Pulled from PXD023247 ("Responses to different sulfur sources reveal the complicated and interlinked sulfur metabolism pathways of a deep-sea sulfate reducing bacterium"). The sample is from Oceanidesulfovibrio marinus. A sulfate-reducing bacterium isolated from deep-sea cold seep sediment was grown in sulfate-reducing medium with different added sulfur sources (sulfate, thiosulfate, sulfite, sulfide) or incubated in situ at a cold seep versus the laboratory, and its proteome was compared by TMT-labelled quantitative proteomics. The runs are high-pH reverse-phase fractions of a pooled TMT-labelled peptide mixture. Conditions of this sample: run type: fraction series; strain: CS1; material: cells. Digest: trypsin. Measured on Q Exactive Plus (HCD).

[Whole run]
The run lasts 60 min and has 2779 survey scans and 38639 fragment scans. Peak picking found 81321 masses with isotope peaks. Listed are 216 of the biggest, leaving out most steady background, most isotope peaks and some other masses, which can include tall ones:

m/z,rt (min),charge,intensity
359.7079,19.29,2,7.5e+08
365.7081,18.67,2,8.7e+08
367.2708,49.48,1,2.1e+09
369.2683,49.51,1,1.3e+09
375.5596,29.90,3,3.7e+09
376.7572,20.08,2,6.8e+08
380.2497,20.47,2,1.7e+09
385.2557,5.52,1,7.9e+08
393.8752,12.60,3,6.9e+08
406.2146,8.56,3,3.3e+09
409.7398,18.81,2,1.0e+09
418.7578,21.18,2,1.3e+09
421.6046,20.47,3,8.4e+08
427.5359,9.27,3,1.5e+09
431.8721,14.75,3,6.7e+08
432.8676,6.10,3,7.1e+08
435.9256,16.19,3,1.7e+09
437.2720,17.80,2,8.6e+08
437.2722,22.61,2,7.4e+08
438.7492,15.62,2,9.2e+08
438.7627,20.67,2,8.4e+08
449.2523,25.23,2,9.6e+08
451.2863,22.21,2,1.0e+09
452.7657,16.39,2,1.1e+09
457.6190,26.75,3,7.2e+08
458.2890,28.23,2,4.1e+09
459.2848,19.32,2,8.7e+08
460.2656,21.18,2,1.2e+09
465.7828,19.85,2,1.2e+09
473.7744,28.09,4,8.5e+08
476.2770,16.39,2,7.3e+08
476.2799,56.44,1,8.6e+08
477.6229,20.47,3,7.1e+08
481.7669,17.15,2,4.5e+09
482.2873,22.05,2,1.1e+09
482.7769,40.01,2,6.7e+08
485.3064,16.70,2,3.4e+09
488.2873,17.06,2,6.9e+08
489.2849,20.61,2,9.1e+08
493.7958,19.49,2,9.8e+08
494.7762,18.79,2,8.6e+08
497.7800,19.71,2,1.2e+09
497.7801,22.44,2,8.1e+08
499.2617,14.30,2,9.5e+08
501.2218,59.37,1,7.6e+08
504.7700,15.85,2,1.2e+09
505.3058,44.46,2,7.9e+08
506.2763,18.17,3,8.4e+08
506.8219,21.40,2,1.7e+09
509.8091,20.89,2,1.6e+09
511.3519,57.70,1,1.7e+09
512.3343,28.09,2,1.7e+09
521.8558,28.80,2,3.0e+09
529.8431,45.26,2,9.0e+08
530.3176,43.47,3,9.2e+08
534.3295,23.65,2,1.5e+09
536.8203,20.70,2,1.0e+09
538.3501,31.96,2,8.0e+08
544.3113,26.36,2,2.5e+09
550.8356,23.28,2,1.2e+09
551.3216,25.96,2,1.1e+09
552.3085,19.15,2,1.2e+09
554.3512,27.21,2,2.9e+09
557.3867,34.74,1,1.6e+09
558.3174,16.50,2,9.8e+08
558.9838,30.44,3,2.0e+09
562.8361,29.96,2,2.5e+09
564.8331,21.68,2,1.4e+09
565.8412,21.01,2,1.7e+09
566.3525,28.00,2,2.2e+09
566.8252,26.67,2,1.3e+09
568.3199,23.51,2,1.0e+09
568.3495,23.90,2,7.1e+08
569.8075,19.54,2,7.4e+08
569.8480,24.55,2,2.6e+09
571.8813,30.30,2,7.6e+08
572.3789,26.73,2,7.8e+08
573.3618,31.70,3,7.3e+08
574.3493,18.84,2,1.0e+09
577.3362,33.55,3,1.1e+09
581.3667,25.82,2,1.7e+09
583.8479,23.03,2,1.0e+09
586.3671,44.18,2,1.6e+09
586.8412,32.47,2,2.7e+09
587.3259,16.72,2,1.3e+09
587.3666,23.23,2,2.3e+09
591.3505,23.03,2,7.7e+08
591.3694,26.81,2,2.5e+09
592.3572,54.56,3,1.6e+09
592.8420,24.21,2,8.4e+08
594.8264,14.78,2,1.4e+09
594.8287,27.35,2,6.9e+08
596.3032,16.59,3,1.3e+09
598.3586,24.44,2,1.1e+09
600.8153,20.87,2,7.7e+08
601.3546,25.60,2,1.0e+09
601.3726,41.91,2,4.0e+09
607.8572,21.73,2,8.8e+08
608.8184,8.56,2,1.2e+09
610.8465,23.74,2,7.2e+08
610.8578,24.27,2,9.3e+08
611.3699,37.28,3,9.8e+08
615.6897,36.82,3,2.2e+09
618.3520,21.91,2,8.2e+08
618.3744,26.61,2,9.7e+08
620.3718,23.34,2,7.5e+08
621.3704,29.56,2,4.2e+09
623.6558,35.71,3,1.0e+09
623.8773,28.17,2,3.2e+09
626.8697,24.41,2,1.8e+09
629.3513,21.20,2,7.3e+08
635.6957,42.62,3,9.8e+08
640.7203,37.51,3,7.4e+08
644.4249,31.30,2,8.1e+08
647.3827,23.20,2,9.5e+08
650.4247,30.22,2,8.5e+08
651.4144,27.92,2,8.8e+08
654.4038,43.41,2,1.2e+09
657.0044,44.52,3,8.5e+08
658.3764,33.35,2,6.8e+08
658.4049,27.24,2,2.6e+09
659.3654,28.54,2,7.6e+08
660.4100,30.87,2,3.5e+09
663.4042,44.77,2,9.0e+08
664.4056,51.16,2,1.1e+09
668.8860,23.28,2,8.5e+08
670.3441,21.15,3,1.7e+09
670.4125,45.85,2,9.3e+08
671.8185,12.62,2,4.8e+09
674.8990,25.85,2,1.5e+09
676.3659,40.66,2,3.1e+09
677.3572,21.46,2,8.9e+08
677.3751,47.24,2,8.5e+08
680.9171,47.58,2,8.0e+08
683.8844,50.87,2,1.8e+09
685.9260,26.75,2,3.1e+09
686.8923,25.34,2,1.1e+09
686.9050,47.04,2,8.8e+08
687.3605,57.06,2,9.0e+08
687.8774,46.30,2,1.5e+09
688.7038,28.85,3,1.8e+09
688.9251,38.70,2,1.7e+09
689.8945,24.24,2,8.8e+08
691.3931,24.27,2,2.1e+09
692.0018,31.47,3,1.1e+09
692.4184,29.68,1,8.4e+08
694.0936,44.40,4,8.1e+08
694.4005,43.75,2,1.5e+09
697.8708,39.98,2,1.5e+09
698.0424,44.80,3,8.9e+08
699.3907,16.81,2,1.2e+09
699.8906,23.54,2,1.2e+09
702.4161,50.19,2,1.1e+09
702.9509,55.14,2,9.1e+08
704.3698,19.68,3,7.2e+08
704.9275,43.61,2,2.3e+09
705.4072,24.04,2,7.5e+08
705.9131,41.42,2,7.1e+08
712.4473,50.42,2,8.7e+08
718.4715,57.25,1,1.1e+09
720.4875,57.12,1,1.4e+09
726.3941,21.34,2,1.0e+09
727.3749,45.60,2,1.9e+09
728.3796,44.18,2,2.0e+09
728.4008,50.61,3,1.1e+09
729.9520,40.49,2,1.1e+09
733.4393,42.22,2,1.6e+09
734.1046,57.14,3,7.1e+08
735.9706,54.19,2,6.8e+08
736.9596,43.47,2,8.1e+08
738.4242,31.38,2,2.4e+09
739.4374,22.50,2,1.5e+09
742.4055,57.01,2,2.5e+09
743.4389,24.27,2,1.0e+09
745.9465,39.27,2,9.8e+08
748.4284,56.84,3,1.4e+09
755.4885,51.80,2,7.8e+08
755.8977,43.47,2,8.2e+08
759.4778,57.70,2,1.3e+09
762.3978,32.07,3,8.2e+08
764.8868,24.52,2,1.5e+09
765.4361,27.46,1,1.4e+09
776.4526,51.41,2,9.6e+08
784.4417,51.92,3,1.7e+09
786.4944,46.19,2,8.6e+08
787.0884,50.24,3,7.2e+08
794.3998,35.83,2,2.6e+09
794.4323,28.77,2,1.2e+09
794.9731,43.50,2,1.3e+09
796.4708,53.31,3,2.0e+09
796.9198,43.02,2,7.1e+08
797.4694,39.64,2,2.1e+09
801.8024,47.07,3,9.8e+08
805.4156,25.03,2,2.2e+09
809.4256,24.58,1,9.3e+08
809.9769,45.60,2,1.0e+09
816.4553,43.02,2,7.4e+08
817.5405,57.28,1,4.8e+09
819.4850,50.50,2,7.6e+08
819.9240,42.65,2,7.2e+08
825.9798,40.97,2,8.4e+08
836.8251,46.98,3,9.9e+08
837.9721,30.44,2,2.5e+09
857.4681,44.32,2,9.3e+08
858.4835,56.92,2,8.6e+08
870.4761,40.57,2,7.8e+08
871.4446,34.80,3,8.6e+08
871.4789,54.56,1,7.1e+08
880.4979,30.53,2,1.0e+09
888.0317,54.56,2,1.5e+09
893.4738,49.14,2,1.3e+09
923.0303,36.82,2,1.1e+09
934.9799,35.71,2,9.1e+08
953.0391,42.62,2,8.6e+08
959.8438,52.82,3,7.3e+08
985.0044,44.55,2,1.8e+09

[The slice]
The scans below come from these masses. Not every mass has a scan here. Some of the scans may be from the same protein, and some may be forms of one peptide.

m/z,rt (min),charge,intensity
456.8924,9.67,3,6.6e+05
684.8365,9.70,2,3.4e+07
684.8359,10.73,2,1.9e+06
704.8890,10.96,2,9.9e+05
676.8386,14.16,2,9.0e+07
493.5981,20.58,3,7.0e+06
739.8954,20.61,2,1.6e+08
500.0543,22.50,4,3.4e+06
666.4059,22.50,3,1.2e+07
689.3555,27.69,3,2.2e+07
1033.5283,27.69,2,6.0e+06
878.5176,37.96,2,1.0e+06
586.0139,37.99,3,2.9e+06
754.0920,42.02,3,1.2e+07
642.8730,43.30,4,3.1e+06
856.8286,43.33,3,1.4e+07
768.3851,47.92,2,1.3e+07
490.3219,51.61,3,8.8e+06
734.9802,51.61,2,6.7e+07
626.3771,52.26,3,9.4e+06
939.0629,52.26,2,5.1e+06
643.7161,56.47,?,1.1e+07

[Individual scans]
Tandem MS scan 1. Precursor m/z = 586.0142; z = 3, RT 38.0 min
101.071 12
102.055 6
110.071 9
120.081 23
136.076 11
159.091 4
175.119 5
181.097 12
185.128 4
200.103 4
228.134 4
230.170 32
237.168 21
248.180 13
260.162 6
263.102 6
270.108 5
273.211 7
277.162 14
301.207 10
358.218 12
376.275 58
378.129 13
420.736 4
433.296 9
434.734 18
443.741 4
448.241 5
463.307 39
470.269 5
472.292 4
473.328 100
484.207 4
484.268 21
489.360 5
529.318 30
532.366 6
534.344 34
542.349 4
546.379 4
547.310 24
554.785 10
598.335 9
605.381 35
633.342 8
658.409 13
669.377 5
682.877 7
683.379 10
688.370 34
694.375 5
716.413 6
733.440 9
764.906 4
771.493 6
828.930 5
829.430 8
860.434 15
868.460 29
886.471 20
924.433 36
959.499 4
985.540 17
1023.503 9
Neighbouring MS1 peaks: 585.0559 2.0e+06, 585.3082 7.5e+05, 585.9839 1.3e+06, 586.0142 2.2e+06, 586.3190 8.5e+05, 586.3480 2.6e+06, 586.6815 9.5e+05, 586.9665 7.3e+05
Ion assignments:
- 376.275: y1 +K(tmt)
- 473.328: y2 +P
- 237.168: y2++
- 658.409: y4 +AN
- 771.493: y5 +L
- 472.292: b2 +(tmt)-LE
- 688.370: b4 +TD
- 886.471: b6 +PT
- 985.540: b7 +V
- 868.460: b6-H2O
- 102.055: E immonium
- 230.170: tag ion
Best candidate: (tmt)-LETDPTVLANPK(tmt) - secure, 99%
From: TolA protein (E8L03_06080, A0ABX6NFF7)

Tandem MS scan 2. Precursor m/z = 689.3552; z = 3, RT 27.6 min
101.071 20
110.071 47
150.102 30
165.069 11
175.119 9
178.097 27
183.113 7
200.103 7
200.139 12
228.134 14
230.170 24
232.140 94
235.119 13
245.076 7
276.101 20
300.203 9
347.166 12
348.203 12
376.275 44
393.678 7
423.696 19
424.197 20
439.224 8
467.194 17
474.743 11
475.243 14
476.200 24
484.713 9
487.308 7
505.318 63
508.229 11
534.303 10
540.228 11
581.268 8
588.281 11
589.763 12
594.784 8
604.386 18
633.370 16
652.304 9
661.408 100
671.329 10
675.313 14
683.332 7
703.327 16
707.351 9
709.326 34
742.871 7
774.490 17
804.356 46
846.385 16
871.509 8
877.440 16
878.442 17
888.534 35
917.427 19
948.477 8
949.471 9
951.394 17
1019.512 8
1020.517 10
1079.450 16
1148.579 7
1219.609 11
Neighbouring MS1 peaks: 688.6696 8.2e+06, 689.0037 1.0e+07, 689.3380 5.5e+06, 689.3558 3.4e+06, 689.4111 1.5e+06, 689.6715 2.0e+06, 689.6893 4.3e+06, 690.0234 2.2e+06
Ion assignments:
- 376.275: y1 +K(tmt)
- 505.318: y2 +E
- 604.386: y3 +V
- 661.408: y4 +G
- 774.490: y5 +L
- 888.534: y6 +N
- 588.281: b3 +(tmt)-EDN
- 675.313: b4 +S
- 804.356: b5 +E
- 951.394: b6 +M(ox)
- 1079.450: b7 +Q
- 487.308: y2-H2O
- 871.509: y6-NH3
- 101.071: Q immonium
- 230.170: tag ion
Best candidate: (tmt)-EDNSEM(ox)QVNLGVEK(tmt) - secure, 99%
From: Ribosome hibernation promoting factor (raiA, A0A6P1ZEK0)

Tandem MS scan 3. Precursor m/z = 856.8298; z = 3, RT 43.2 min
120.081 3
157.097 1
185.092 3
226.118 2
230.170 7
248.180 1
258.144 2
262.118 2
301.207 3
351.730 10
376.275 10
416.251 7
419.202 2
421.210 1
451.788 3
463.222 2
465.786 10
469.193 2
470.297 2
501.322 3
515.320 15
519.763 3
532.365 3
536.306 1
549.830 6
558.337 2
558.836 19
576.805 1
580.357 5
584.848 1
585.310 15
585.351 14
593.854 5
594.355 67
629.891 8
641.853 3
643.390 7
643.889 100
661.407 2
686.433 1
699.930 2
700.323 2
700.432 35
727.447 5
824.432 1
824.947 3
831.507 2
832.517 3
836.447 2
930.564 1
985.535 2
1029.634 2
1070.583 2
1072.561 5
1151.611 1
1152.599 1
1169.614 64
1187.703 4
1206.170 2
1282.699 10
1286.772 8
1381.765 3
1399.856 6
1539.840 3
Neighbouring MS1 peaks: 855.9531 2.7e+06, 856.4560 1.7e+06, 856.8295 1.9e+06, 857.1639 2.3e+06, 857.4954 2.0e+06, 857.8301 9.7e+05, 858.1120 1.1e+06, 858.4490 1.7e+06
Ion assignments:
- 470.297: y4
- 727.447: y6 +TR
- 985.535: y8 +EE
- 1072.561: y9 +S
- 1169.614: y10 +P
- 585.310: y10++
- 1282.699: y11 +I
- 641.853: y11++
- 1381.765: y12 +V
- 1539.840: y14 +SA
- 351.730: b2++ +(tmt)-K(tmt)D
- 416.251: b3++ +E
- 930.564: b4 +V
- 465.786: b4++
- 1029.634: b5 +V
- 515.320: b5++
- 558.836: b6++ +S
- 1187.703: b7 +A
- 594.355: b7++
- 1286.772: b8 +V
- 643.889: b8++
- 1399.856: b9 +I
- 700.432: b9++
- 1151.611: y10-H2O
- 1152.599: y10-NH3
- 549.830: b6-H2O++
- 585.351: b7-H2O++
- 157.097: int PS-CO
- 185.092: int PS
- 226.118: int PQ
- 258.144: int VSA
- 700.323: int PSEETR
- 230.170: tag ion
Best candidate: (tmt)-K(tmt)DEVVSAVIPSEETRPQIL - secure, 99%
From: DNA gyrase subunit A (gyrA, A0ABX6NHL1)

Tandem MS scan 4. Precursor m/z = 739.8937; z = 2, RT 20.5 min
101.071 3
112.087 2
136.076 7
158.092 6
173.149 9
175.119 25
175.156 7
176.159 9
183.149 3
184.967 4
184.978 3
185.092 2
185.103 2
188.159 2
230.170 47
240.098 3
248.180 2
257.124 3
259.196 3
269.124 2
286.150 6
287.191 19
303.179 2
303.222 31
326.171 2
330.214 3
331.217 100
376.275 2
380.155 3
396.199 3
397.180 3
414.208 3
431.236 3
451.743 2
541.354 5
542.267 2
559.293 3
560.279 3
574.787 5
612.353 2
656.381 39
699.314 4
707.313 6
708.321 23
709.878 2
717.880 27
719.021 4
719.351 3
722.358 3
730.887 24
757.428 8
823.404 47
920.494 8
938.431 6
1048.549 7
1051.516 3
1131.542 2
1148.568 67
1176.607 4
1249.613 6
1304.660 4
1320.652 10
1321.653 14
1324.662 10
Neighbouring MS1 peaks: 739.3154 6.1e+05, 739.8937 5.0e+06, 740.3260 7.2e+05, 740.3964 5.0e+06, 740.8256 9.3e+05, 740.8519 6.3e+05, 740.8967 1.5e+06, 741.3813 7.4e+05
Ion assignments:
- 175.119: y1 +R
- 303.179: y2 +Q
- 431.236: y3 +Q
- 559.293: y4 +Q
- 722.358: y5 +Y
- 823.404: y6 +T
- 938.431: y7 +D
- 1051.516: y8 +L
- 1148.568: y9 +P
- 574.787: y9++
- 331.217: b1 +(tmt)-T
- 541.354: b3 +PL
- 656.381: b4 +D
- 757.428: b5 +T
- 920.494: b6 +Y
- 1048.549: b7 +Q
- 1176.607: b8 +Q
- 1304.660: b9 +Q
- 158.092: y1-NH3
- 286.150: y2-NH3
- 414.208: y3-NH3
- 542.267: y4-NH3
- 1131.542: y9-NH3
- 303.222: a1
- 730.887: prec-H2O++
- 257.124: int QQ
- 326.171: int PLD
- 101.071: Q immonium
- 112.087: R-NH3 immonium
- 136.076: Y immonium
- 230.170: tag ion
Best candidate: (tmt)-TPLDTYQQQR - secure, 99%
From: DNA gyrase subunit A (gyrA, A0ABX6NHL1)

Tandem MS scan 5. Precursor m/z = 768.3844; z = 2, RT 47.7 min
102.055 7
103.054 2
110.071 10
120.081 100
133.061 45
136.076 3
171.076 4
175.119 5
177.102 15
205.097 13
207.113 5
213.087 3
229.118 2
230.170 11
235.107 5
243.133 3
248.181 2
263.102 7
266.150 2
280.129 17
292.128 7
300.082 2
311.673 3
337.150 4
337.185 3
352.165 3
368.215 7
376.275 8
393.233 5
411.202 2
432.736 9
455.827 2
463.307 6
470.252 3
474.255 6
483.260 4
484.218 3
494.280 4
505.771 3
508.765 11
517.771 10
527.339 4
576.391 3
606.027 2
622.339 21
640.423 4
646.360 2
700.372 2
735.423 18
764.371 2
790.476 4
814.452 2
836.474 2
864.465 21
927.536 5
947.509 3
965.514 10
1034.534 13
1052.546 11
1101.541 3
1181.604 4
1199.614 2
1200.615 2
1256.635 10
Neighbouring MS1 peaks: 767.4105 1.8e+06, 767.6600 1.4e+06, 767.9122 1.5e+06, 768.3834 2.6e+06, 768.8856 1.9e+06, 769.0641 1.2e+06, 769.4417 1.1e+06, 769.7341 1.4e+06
Ion assignments:
- 133.061: y1 +N
- 280.129: y2 +F
- 337.150: y3 +G
- 484.218: y4 +F
- 393.233: b1 +(tmt)-Y
- 494.280: b2 +T
- 622.339: b3 +Q
- 735.423: b4 +L
- 864.465: b5 +E
- 965.514: b6 +T
- 1052.546: b7 +S
- 1199.614: b8 +F
- 1256.635: b9 +G
- 263.102: y2-NH3
- 947.509: b6-H2O
- 1034.534: b7-H2O
- 1181.604: b8-H2O
- 836.474: a5
- 177.102: int FG-CO
- 205.097: int FG
- 207.113: int SF-CO
- 235.107: int SF
- 243.133: int LE
- 292.128: int SFG
- 352.165: int FGF
- 102.055: E immonium
- 120.081: F immonium
- 136.076: Y immonium
- 230.170: tag ion
- 1200.615: b8 M+1
Best candidate: (tmt)-YTQLETSFGFN - secure, 99%
From: DNA gyrase subunit A (gyrA, A0ABX6NHL1)

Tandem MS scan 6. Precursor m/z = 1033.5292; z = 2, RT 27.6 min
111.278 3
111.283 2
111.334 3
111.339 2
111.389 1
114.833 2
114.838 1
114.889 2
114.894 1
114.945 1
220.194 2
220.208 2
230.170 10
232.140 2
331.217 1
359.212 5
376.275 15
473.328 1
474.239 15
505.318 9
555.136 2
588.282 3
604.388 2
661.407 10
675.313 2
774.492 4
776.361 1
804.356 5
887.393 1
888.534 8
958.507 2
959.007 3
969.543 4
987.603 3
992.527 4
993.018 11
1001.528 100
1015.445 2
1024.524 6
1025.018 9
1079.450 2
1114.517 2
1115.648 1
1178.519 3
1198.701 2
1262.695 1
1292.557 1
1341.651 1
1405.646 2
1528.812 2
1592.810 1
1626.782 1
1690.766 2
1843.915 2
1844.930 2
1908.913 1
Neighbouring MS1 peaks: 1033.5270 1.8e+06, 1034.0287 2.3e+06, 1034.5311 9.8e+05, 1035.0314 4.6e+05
The same neutral mass as scan 2, in a different charge state and at about the same time. Shared peaks include that scan's b5, b7, y1, y2, y3, y4, y5 and y6.
Ion assignments:
- 376.275: y1 +K(tmt)
- 505.318: y2 +E
- 604.388: y3 +V
- 661.407: y4 +G
- 774.492: y5 +L
- 888.534: y6 +N
- 987.603: y7 +V
- 1262.695: y9 +M(ox)Q
- 1592.810: y12 +NSE
- 359.212: b1 +(tmt)-E
- 474.239: b2 +D
- 588.282: b3 +N
- 675.313: b4 +S
- 804.356: b5 +E
- 1079.450: b7 +M(ox)Q
- 1178.519: b8 +V
- 1292.557: b9 +N
- 1405.646: b10 +L
- 1690.766: b13 +GVE
- 1198.701: y9-CH4SO
- 1528.812: y12-CH4SO
- 887.393: b6-CH4SO
- 1015.445: b7-CH4SO
- 1114.517: b8-CH4SO
- 1341.651: b10-CH4SO
- 1626.782: b13-CH4SO
- 331.217: a1
- 776.361: a5
- 1001.528: prec-CH4SO++
- 1024.524: prec-H2O++
- 1025.018: prec-NH3++
- 230.170: tag ion
Best candidate: (tmt)-EDNSEM(ox)QVNLGVEK(tmt) - secure, 99%
From: Ribosome hibernation promoting factor (raiA, A0A6P1ZEK0)

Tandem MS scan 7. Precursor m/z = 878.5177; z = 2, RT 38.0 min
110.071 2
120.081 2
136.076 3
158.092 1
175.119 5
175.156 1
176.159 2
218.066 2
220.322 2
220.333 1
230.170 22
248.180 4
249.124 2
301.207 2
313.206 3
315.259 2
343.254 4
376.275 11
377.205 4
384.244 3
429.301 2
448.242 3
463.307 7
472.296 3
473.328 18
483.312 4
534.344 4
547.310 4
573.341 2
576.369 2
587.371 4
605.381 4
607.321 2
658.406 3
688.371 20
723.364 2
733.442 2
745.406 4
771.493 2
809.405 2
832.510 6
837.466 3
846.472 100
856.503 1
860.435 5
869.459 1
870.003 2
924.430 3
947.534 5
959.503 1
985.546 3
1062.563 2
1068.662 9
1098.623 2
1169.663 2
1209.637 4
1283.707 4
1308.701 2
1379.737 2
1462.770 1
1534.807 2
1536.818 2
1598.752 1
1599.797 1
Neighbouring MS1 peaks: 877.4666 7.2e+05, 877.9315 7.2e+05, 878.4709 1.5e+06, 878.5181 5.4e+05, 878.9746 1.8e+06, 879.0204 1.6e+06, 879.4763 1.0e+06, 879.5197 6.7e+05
The same neutral mass as scan 1, at another charge and at about the same time. The peaks in common include scan 1's b2, b4, b7, y1, y2, y4 and y5.
Ion assignments:
- 376.275: y1 +K(tmt)
- 473.328: y2 +P
- 587.371: y3 +N
- 658.406: y4 +A
- 771.493: y5 +L
- 1068.662: y8 +PTV
- 343.254: b1 +(tmt)-L
- 472.296: b2 +E
- 573.341: b3 +T
- 688.371: b4 +D
- 985.546: b7 +PTV
- 1098.623: b8 +L
- 1169.663: b9 +A
- 1283.707: b10 +N
- 315.259: a1
- 870.003: prec-NH3++
- 230.170: tag ion
Best candidate: (tmt)-LETDPTVLANPK(tmt) - secure, 99%
From: TolA protein (E8L03_06080, A0ABX6NFF7)

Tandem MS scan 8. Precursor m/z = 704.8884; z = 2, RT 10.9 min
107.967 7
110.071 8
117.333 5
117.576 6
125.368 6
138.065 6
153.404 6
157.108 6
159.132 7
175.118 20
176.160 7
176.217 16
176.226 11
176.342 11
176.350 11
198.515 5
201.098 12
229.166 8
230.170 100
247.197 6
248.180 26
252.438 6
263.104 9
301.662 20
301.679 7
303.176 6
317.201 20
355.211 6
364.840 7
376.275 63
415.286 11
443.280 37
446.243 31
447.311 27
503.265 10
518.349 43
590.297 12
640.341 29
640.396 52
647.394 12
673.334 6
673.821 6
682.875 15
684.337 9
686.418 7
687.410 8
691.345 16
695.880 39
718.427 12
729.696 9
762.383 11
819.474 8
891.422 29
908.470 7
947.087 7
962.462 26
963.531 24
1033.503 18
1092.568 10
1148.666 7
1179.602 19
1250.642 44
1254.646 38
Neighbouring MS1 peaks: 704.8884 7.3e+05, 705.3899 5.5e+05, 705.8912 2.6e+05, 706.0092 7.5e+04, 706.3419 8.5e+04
Ion assignments:
- 376.275: y1 +K(tmt)
- 447.311: y2 +A
- 518.349: y3 +A
- 647.394: y4 +E
- 718.427: y5 +A
- 819.474: y6 +T
- 963.531: y8 +GS
- 1092.568: y9 +E
- 317.201: b1 +(tmt)-S
- 446.243: b2 +E
- 503.265: b3 +G
- 590.297: b4 +S
- 691.345: b5 +T
- 762.383: b6 +A
- 891.422: b7 +E
- 962.462: b8 +A
- 1033.503: b9 +A
- 673.334: b5-H2O
- 695.880: prec-H2O++
- 230.170: tag ion
Best candidate: (tmt)-SEGSTAEAAK(tmt) - secure, 99%
From: TolA protein (E8L03_06080, A0ABX6NFF7)

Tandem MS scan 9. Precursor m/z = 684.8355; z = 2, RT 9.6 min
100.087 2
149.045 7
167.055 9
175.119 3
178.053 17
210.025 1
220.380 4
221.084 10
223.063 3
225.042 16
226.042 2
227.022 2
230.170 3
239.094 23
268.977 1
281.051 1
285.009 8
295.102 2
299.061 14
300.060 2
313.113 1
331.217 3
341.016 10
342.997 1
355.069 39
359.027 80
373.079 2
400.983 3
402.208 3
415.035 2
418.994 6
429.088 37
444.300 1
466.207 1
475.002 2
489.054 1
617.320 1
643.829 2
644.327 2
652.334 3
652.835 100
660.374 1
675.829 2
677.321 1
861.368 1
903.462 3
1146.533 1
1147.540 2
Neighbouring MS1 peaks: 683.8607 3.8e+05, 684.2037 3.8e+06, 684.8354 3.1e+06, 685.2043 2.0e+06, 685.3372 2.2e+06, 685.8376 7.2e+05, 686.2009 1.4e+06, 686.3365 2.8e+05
Ion assignments:
- 175.119: y1 +R
- 466.207: y4 +SGM(ox)
- 331.217: b1 +(tmt)-T
- 444.300: b2 +I
- 660.374: b4 +SE
- 903.462: b6 +NE
- 402.208: y4-CH4SO
- 861.368: y8-CH4SO
- 652.835: prec-CH4SO++
- 675.829: prec-H2O++
- 230.170: tag ion
Best candidate: (tmt)-TISENESGM(ox)R - favoured, 65%
From: Ribosome hibernation promoting factor (raiA, A0A6P1ZEK0), if the peptide is right

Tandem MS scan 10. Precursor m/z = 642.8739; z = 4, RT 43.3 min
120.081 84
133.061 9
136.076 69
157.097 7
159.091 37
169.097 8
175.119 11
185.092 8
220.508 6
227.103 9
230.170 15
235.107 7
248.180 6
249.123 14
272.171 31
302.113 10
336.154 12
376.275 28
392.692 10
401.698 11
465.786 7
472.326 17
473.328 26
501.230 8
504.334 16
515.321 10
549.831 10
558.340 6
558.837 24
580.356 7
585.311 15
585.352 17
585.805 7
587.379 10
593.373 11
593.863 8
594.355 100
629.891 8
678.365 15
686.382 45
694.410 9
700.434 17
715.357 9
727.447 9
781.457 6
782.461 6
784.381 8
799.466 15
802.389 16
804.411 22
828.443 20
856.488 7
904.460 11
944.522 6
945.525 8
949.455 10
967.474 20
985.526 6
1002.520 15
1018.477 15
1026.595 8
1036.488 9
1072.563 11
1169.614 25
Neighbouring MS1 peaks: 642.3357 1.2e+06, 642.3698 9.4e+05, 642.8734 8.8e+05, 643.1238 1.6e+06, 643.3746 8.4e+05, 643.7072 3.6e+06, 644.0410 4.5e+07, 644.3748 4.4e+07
Same neutral mass as scan 3, at another charge and at about the same time. The peaks in common include that scan's b6++, b7++, b9++, y6, y8, y9, y10 and y10++.
Ion assignments:
- 727.447: y6
- 856.488: y7 +E
- 985.526: y8 +E
- 1072.563: y9 +S
- 1169.614: y10 +P
- 585.311: y10++
- 465.786: b4++
- 515.321: b5++ +V
- 558.837: b6++ +S
- 594.355: b7++ +A
- 700.434: b9++ +VI
- 549.831: b6-H2O++
- 585.352: b7-H2O++
- 230.170: tag ion
Best candidate: (tmt)-K(tmt)DEVVSAVIPSEETRPQIL - secure, 99%
From: DNA gyrase subunit A (gyrA, A0ABX6NHL1)

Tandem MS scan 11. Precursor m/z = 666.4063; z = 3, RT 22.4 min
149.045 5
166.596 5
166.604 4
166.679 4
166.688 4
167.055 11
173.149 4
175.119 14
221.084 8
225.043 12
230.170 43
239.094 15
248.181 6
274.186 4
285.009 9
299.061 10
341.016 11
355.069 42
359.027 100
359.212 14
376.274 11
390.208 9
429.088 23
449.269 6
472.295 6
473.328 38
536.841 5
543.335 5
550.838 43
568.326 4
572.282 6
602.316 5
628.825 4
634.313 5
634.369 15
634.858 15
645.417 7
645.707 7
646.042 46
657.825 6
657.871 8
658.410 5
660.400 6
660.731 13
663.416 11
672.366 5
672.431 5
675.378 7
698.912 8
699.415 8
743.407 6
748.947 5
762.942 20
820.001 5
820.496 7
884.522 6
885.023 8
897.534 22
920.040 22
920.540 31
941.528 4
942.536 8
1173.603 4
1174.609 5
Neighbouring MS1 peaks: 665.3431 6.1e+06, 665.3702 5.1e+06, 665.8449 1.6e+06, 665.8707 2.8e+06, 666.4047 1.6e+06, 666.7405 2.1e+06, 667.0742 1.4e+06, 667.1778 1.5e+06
Ion assignments:
- 376.274: y1 +K(tmt)
- 473.328: y2 +P
- 672.431: y4 +AQ
- 897.534: y6 +PQ
- 449.269: y6++
- 663.416: y8++ +AK(tmt)
- 820.001: y11++ +LAE
- 359.212: b1 +(tmt)-E
- 472.295: b2 +L
- 543.335: b3 +A
- 672.366: b4 +E
- 743.407: b5 +A
- 550.838: b6++ +K(tmt)
- 698.912: b9++ +PQA
- 762.942: b10++ +Q
- 660.400: prec-H2O+++
- 660.731: prec-NH3+++
- 230.170: tag ion
- 699.415: b9++ M+1
- 820.496: y11++ M+1
Best candidate: (tmt)-ELAEAK(tmt)PQAQPK(tmt) - secure, 99%
From: TolA protein (E8L03_06080, A0ABX6NFF7)

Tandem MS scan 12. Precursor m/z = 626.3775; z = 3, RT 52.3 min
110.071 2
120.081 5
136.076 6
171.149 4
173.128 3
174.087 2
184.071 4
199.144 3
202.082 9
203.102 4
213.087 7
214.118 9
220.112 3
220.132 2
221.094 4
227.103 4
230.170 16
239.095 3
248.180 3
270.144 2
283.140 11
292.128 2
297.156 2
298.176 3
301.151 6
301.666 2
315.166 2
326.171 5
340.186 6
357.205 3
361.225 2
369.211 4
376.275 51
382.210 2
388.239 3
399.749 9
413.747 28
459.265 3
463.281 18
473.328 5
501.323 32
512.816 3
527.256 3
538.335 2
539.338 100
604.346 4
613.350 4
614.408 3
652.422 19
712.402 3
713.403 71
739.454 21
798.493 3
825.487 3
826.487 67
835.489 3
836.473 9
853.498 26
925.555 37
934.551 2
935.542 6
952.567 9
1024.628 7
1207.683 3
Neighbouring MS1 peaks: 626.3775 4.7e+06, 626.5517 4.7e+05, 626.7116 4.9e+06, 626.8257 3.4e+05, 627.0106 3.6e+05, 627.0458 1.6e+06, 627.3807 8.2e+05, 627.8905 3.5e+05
Ion assignments:
- 376.275: y1 +K(tmt)
- 539.338: y2 +Y
- 652.422: y3 +L
- 739.454: y4 +S
- 853.498: y5 +N
- 952.567: y6 +V
- 388.239: b2 +(tmt)-GT
- 501.323: b3 +I
- 713.403: b5 +PD
- 826.487: b6 +I
- 925.555: b7 +V
- 1024.628: b8 +V
- 361.225: y4-H2O++
- 835.489: y5-H2O
- 836.473: y5-NH3
- 934.551: y6-H2O
- 935.542: y6-NH3
- 1207.683: b10-H2O
- 473.328: a3
- 798.493: a6
- 171.149: int VV-CO
- 174.087: int NS-CO
- 184.071: int NS-H2O
- 199.144: int VV
- 202.082: int NS
- 213.087: int PD
- 214.118: int VN
- 283.140: int VNS-H2O
- 297.156: int NSL-H2O
- 301.151: int VNS
- 315.166: int NSL
- 326.171: int IPD
- 136.076: Y immonium
- 230.170: tag ion
Best candidate: (tmt)-GTIPDIVVNSLYK(tmt) - secure, 99%
From: DNA gyrase subunit A (gyrA, A0ABX6NHL1)

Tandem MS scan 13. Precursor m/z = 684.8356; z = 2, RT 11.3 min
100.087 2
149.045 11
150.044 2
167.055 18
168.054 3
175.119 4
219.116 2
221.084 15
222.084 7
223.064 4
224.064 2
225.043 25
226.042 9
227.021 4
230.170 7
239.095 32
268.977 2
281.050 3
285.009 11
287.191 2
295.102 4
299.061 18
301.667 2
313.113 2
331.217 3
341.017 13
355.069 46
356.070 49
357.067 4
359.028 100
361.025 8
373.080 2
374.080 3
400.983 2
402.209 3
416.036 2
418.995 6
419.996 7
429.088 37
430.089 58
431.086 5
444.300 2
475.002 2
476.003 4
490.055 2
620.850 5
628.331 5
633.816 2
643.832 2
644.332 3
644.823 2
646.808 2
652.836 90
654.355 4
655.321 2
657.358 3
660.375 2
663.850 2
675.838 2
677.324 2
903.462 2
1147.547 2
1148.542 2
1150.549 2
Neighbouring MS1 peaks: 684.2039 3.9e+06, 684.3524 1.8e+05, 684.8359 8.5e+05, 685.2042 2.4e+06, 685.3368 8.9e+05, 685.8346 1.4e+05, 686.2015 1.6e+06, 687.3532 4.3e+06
Ion assignments:
- 175.119: y1 +R
- 331.217: b1 +(tmt)-T
- 444.300: b2 +I
- 660.375: b4 +SE
- 903.462: b6 +NE
- 402.209: y4-CH4SO
- 652.836: prec-CH4SO++
- 230.170: tag ion
Best candidate: (tmt)-TISENESGM(ox)R - uncertain, 45%
From: Ribosome hibernation promoting factor (raiA, A0A6P1ZEK0), if the peptide is right

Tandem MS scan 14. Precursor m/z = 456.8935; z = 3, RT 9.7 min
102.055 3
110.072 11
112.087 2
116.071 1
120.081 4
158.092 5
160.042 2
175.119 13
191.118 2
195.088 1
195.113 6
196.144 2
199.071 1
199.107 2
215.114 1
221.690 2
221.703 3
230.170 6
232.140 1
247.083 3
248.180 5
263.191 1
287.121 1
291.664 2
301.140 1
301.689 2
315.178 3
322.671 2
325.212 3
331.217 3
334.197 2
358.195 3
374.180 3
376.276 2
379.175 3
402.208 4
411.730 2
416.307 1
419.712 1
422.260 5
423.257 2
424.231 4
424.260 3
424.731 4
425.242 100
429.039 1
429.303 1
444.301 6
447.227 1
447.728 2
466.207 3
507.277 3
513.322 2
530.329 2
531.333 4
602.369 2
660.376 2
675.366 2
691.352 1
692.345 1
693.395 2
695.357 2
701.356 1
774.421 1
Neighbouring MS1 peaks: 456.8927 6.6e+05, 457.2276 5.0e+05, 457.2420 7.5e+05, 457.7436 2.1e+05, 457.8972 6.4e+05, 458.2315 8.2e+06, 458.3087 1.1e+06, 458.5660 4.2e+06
Ion assignments:
- 175.119: y1 +R
- 379.175: y3 +GM(ox)
- 466.207: y4 +S
- 331.217: b1 +(tmt)-T
- 444.301: b2 +I
- 531.333: b3 +S
- 660.376: b4 +E
- 774.421: b5 +N
- 158.092: y1-NH3
- 315.178: y3-CH4SO
- 402.208: y4-CH4SO
- 513.322: b3-H2O
- 416.307: a2
- 102.055: E immonium
- 112.087: R-NH3 immonium
- 230.170: tag ion
Best candidate: (tmt)-TISENESGM(ox)R - secure, 98%
From: Ribosome hibernation promoting factor (raiA, A0A6P1ZEK0)

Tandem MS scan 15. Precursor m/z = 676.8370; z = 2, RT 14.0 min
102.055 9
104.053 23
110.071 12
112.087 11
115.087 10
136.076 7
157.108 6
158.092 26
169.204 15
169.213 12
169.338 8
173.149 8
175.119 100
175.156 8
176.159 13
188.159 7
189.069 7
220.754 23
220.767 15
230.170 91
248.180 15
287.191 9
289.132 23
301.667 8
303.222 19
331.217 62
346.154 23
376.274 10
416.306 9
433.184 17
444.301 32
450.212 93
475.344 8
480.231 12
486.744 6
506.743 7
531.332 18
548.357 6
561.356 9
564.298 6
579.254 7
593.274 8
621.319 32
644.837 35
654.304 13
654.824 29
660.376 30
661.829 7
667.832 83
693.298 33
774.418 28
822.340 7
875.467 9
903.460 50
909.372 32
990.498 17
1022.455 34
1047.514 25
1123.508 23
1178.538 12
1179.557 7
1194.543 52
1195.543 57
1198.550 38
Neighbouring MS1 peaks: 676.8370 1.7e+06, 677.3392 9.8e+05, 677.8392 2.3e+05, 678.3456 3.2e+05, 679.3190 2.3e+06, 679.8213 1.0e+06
Against scan 14, this peptide measures about 16.00 Da lighter. Recurring here: scan 14's b1, b2, b3, b4, b5 and y1. Shifted by that mass: that scan's y4 to 450.212.
Ion assignments:
- 175.119: y1 +R
- 450.212: y4 +SGM
- 579.254: y5 +E
- 693.298: y6 +N
- 822.340: y7 +E
- 909.372: y8 +S
- 1022.455: y9 +I
- 331.217: b1 +(tmt)-T
- 444.301: b2 +I
- 531.332: b3 +S
- 660.376: b4 +E
- 774.418: b5 +N
- 903.460: b6 +E
- 990.498: b7 +S
- 1047.514: b8 +G
- 157.108: y1-H2O
- 158.092: y1-NH3
- 289.132: y2-NH3
- 346.154: y3-NH3
- 433.184: y4-NH3
- 303.222: a1
- 416.306: a2
- 875.467: a6
- 667.832: prec-H2O++
- 189.069: int GM
- 102.055: E immonium
- 104.053: M immonium
- 112.087: R-NH3 immonium
- 230.170: tag ion
Best candidate: (tmt)-TISENESGMR - secure, 99%
From: Ribosome hibernation promoting factor (raiA, A0A6P1ZEK0)

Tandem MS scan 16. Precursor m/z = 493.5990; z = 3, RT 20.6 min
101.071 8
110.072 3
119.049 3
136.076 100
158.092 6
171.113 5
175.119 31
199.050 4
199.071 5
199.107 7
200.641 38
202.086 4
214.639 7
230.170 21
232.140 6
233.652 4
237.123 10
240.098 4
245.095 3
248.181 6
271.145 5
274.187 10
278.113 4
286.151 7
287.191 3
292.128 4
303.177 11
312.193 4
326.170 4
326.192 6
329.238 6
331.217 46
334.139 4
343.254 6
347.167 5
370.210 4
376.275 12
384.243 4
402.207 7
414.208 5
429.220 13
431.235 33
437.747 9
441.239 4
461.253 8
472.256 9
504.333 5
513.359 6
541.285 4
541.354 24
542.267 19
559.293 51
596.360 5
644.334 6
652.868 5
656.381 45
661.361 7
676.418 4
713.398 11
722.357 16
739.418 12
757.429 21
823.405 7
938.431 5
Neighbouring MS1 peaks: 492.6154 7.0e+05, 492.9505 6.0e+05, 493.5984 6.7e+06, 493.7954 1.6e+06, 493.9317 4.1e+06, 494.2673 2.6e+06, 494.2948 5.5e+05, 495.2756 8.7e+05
Same neutral mass as scan 4, at another charge and at about the same time. Shared peaks include that scan's b5, y1, y2, y3, y4, y5, y6 and y7.
Ion assignments:
- 175.119: y1 +R
- 303.177: y2 +Q
- 431.235: y3 +Q
- 559.293: y4 +Q
- 722.357: y5 +Y
- 823.405: y6 +T
- 938.431: y7 +D
- 331.217: b1 +(tmt)-T
- 541.354: b3 +PL
- 656.381: b4 +D
- 757.429: b5 +T
- 158.092: y1-NH3
- 286.151: y2-NH3
- 414.208: y3-NH3
- 541.285: y4-H2O
- 542.267: y4-NH3
- 739.418: b5-H2O
- 513.359: a3
- 292.128: int YQ
- 326.170: int PLD
- 101.071: Q immonium
- 136.076: Y immonium
- 230.170: tag ion
Best candidate: (tmt)-TPLDTYQQQR - secure, 99%
From: DNA gyrase subunit A (gyrA, A0ABX6NHL1)

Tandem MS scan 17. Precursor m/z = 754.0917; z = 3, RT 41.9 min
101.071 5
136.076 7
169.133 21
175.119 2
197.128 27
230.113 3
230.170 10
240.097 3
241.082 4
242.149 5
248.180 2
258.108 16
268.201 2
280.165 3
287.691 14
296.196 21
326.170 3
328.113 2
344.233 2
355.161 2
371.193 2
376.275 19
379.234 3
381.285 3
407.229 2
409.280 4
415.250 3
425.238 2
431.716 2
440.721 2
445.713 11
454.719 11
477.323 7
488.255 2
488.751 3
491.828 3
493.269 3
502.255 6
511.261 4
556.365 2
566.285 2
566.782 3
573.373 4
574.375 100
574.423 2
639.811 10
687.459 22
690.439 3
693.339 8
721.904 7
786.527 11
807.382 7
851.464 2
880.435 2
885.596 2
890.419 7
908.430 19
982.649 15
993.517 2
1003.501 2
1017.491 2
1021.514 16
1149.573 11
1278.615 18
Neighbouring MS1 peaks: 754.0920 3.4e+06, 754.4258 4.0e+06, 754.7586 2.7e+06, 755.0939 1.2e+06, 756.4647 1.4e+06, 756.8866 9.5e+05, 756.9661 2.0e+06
Ion assignments:
- 376.275: y1 +K(tmt)
- 477.323: y2 +T
- 574.375: y3 +P
- 287.691: y3++
- 687.459: y4 +L
- 344.233: y4++
- 786.527: y5 +V
- 885.596: y6 +V
- 982.649: y7 +P
- 491.828: y7++
- 415.250: b2 +(tmt)-AN
- 693.339: b4 +YD
- 807.382: b5 +N
- 908.430: b6 +T
- 1021.514: b7 +L
- 1149.573: b8 +Q
- 1278.615: b9 +E
- 556.365: y3-H2O
- 890.419: b6-H2O
- 1003.501: b7-H2O
- 880.435: a6
- 993.517: a7
- 169.133: int PV-CO
- 197.128: int PV
- 230.113: int QE-CO
- 240.097: int QE-H2O
- 242.149: int LQ
- 258.108: int QE
- 296.196: int PVV
- 326.170: int EPV
- 355.161: int QEP
- 371.193: int LQE
- 409.280: int PVVL
- 425.238: int EPVV
- 101.071: Q immonium
- 136.076: Y immonium
- 230.170: tag ion
Best candidate: (tmt)-ANYDNTLQEPVVLPTK(tmt) - secure, 99%
From: DNA gyrase subunit A (gyrA, A0ABX6NHL1)

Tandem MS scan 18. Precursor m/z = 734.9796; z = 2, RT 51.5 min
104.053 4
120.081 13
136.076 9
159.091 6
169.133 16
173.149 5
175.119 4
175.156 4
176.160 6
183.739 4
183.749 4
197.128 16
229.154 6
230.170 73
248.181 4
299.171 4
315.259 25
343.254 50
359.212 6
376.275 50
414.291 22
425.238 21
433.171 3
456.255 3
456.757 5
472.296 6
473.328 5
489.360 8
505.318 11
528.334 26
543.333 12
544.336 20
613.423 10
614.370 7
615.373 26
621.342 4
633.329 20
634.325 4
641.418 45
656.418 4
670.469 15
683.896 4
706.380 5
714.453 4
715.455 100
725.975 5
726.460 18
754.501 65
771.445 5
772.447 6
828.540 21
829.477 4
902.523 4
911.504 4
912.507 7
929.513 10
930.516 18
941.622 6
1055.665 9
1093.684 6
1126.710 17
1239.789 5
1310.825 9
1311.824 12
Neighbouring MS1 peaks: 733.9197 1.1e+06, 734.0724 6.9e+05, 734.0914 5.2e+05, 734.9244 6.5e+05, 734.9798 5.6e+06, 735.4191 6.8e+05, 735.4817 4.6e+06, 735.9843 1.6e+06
Ion assignments:
- 376.275: y1 +K(tmt)
- 505.318: y2 +E
- 715.455: y4 +PL
- 828.540: y5 +L
- 941.622: y6 +L
- 1055.665: y7 +N
- 1126.710: y8 +A
- 343.254: b1 +(tmt)-I
- 414.291: b2 +A
- 528.334: b3 +N
- 641.418: b4 +L
- 754.501: b5 +L
- 1093.684: b8 +PLE
- 315.259: a1
- 613.423: a4
- 725.975: prec-H2O++
- 726.460: prec-NH3++
- 299.171: int ANL
- 230.170: tag ion
Best candidate: (tmt)-IANLLPLEK(tmt) - secure, 99%
From: DNA gyrase subunit A (gyrA, A0ABX6NHL1)

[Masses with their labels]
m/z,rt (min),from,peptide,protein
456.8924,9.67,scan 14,(tmt)-TISENESGM(ox)R,raiA
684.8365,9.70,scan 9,(tmt)-TISENESGM(ox)R (uncertain),"raiA, if the peptide is right"
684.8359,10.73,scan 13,(tmt)-TISENESGM(ox)R (only a guess),"raiA, if the peptide is right"
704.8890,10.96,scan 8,(tmt)-SEGSTAEAAK(tmt),TolA protein (A0ABX6NFF7)
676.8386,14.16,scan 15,(tmt)-TISENESGMR,raiA
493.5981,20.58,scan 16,(tmt)-TPLDTYQQQR,gyrA
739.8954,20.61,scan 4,(tmt)-TPLDTYQQQR,gyrA
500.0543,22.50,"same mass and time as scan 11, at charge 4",(tmt)-ELAEAK(tmt)PQAQPK(tmt),TolA protein (A0ABX6NFF7)
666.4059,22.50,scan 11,(tmt)-ELAEAK(tmt)PQAQPK(tmt),TolA protein (A0ABX6NFF7)
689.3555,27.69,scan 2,(tmt)-EDNSEM(ox)QVNLGVEK(tmt),raiA
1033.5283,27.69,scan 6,(tmt)-EDNSEM(ox)QVNLGVEK(tmt),raiA
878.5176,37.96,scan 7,(tmt)-LETDPTVLANPK(tmt),TolA protein (A0ABX6NFF7)
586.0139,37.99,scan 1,(tmt)-LETDPTVLANPK(tmt),TolA protein (A0ABX6NFF7)
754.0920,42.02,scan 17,(tmt)-ANYDNTLQEPVVLPTK(tmt),gyrA
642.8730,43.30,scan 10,(tmt)-K(tmt)DEVVSAVIPSEETRPQIL,gyrA
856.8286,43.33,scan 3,(tmt)-K(tmt)DEVVSAVIPSEETRPQIL,gyrA
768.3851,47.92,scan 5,(tmt)-YTQLETSFGFN,gyrA
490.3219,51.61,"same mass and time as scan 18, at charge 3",(tmt)-IANLLPLEK(tmt),gyrA
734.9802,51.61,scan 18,(tmt)-IANLLPLEK(tmt),gyrA
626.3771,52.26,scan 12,(tmt)-GTIPDIVVNSLYK(tmt),gyrA
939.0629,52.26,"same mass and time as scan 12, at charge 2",(tmt)-GTIPDIVVNSLYK(tmt),gyrA
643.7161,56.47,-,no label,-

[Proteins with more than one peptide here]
- Scans 1, 7, 8 and 11: 3 peptides of TolA protein (E8L03_06080, A0ABX6NFF7). These scans cover residues 200-211, 266-277 and 356-365 of its 390 residues.
- Scans 2, 6, 14 and 15: 2 peptides of Ribosome hibernation promoting factor (raiA, A0A6P1ZEK0). These scans cover residues 35-48 and 112-121 of its 181 residues. Scans 9 and 13 may belong here too.
- Scans 3, 4, 5, 10, 12, 16, 17 and 18: 6 peptides of DNA gyrase subunit A (gyrA, A0ABX6NHL1). These scans cover residues 141-156, 303-326, 512-521, 579-587 and 689-707 of its 806 residues.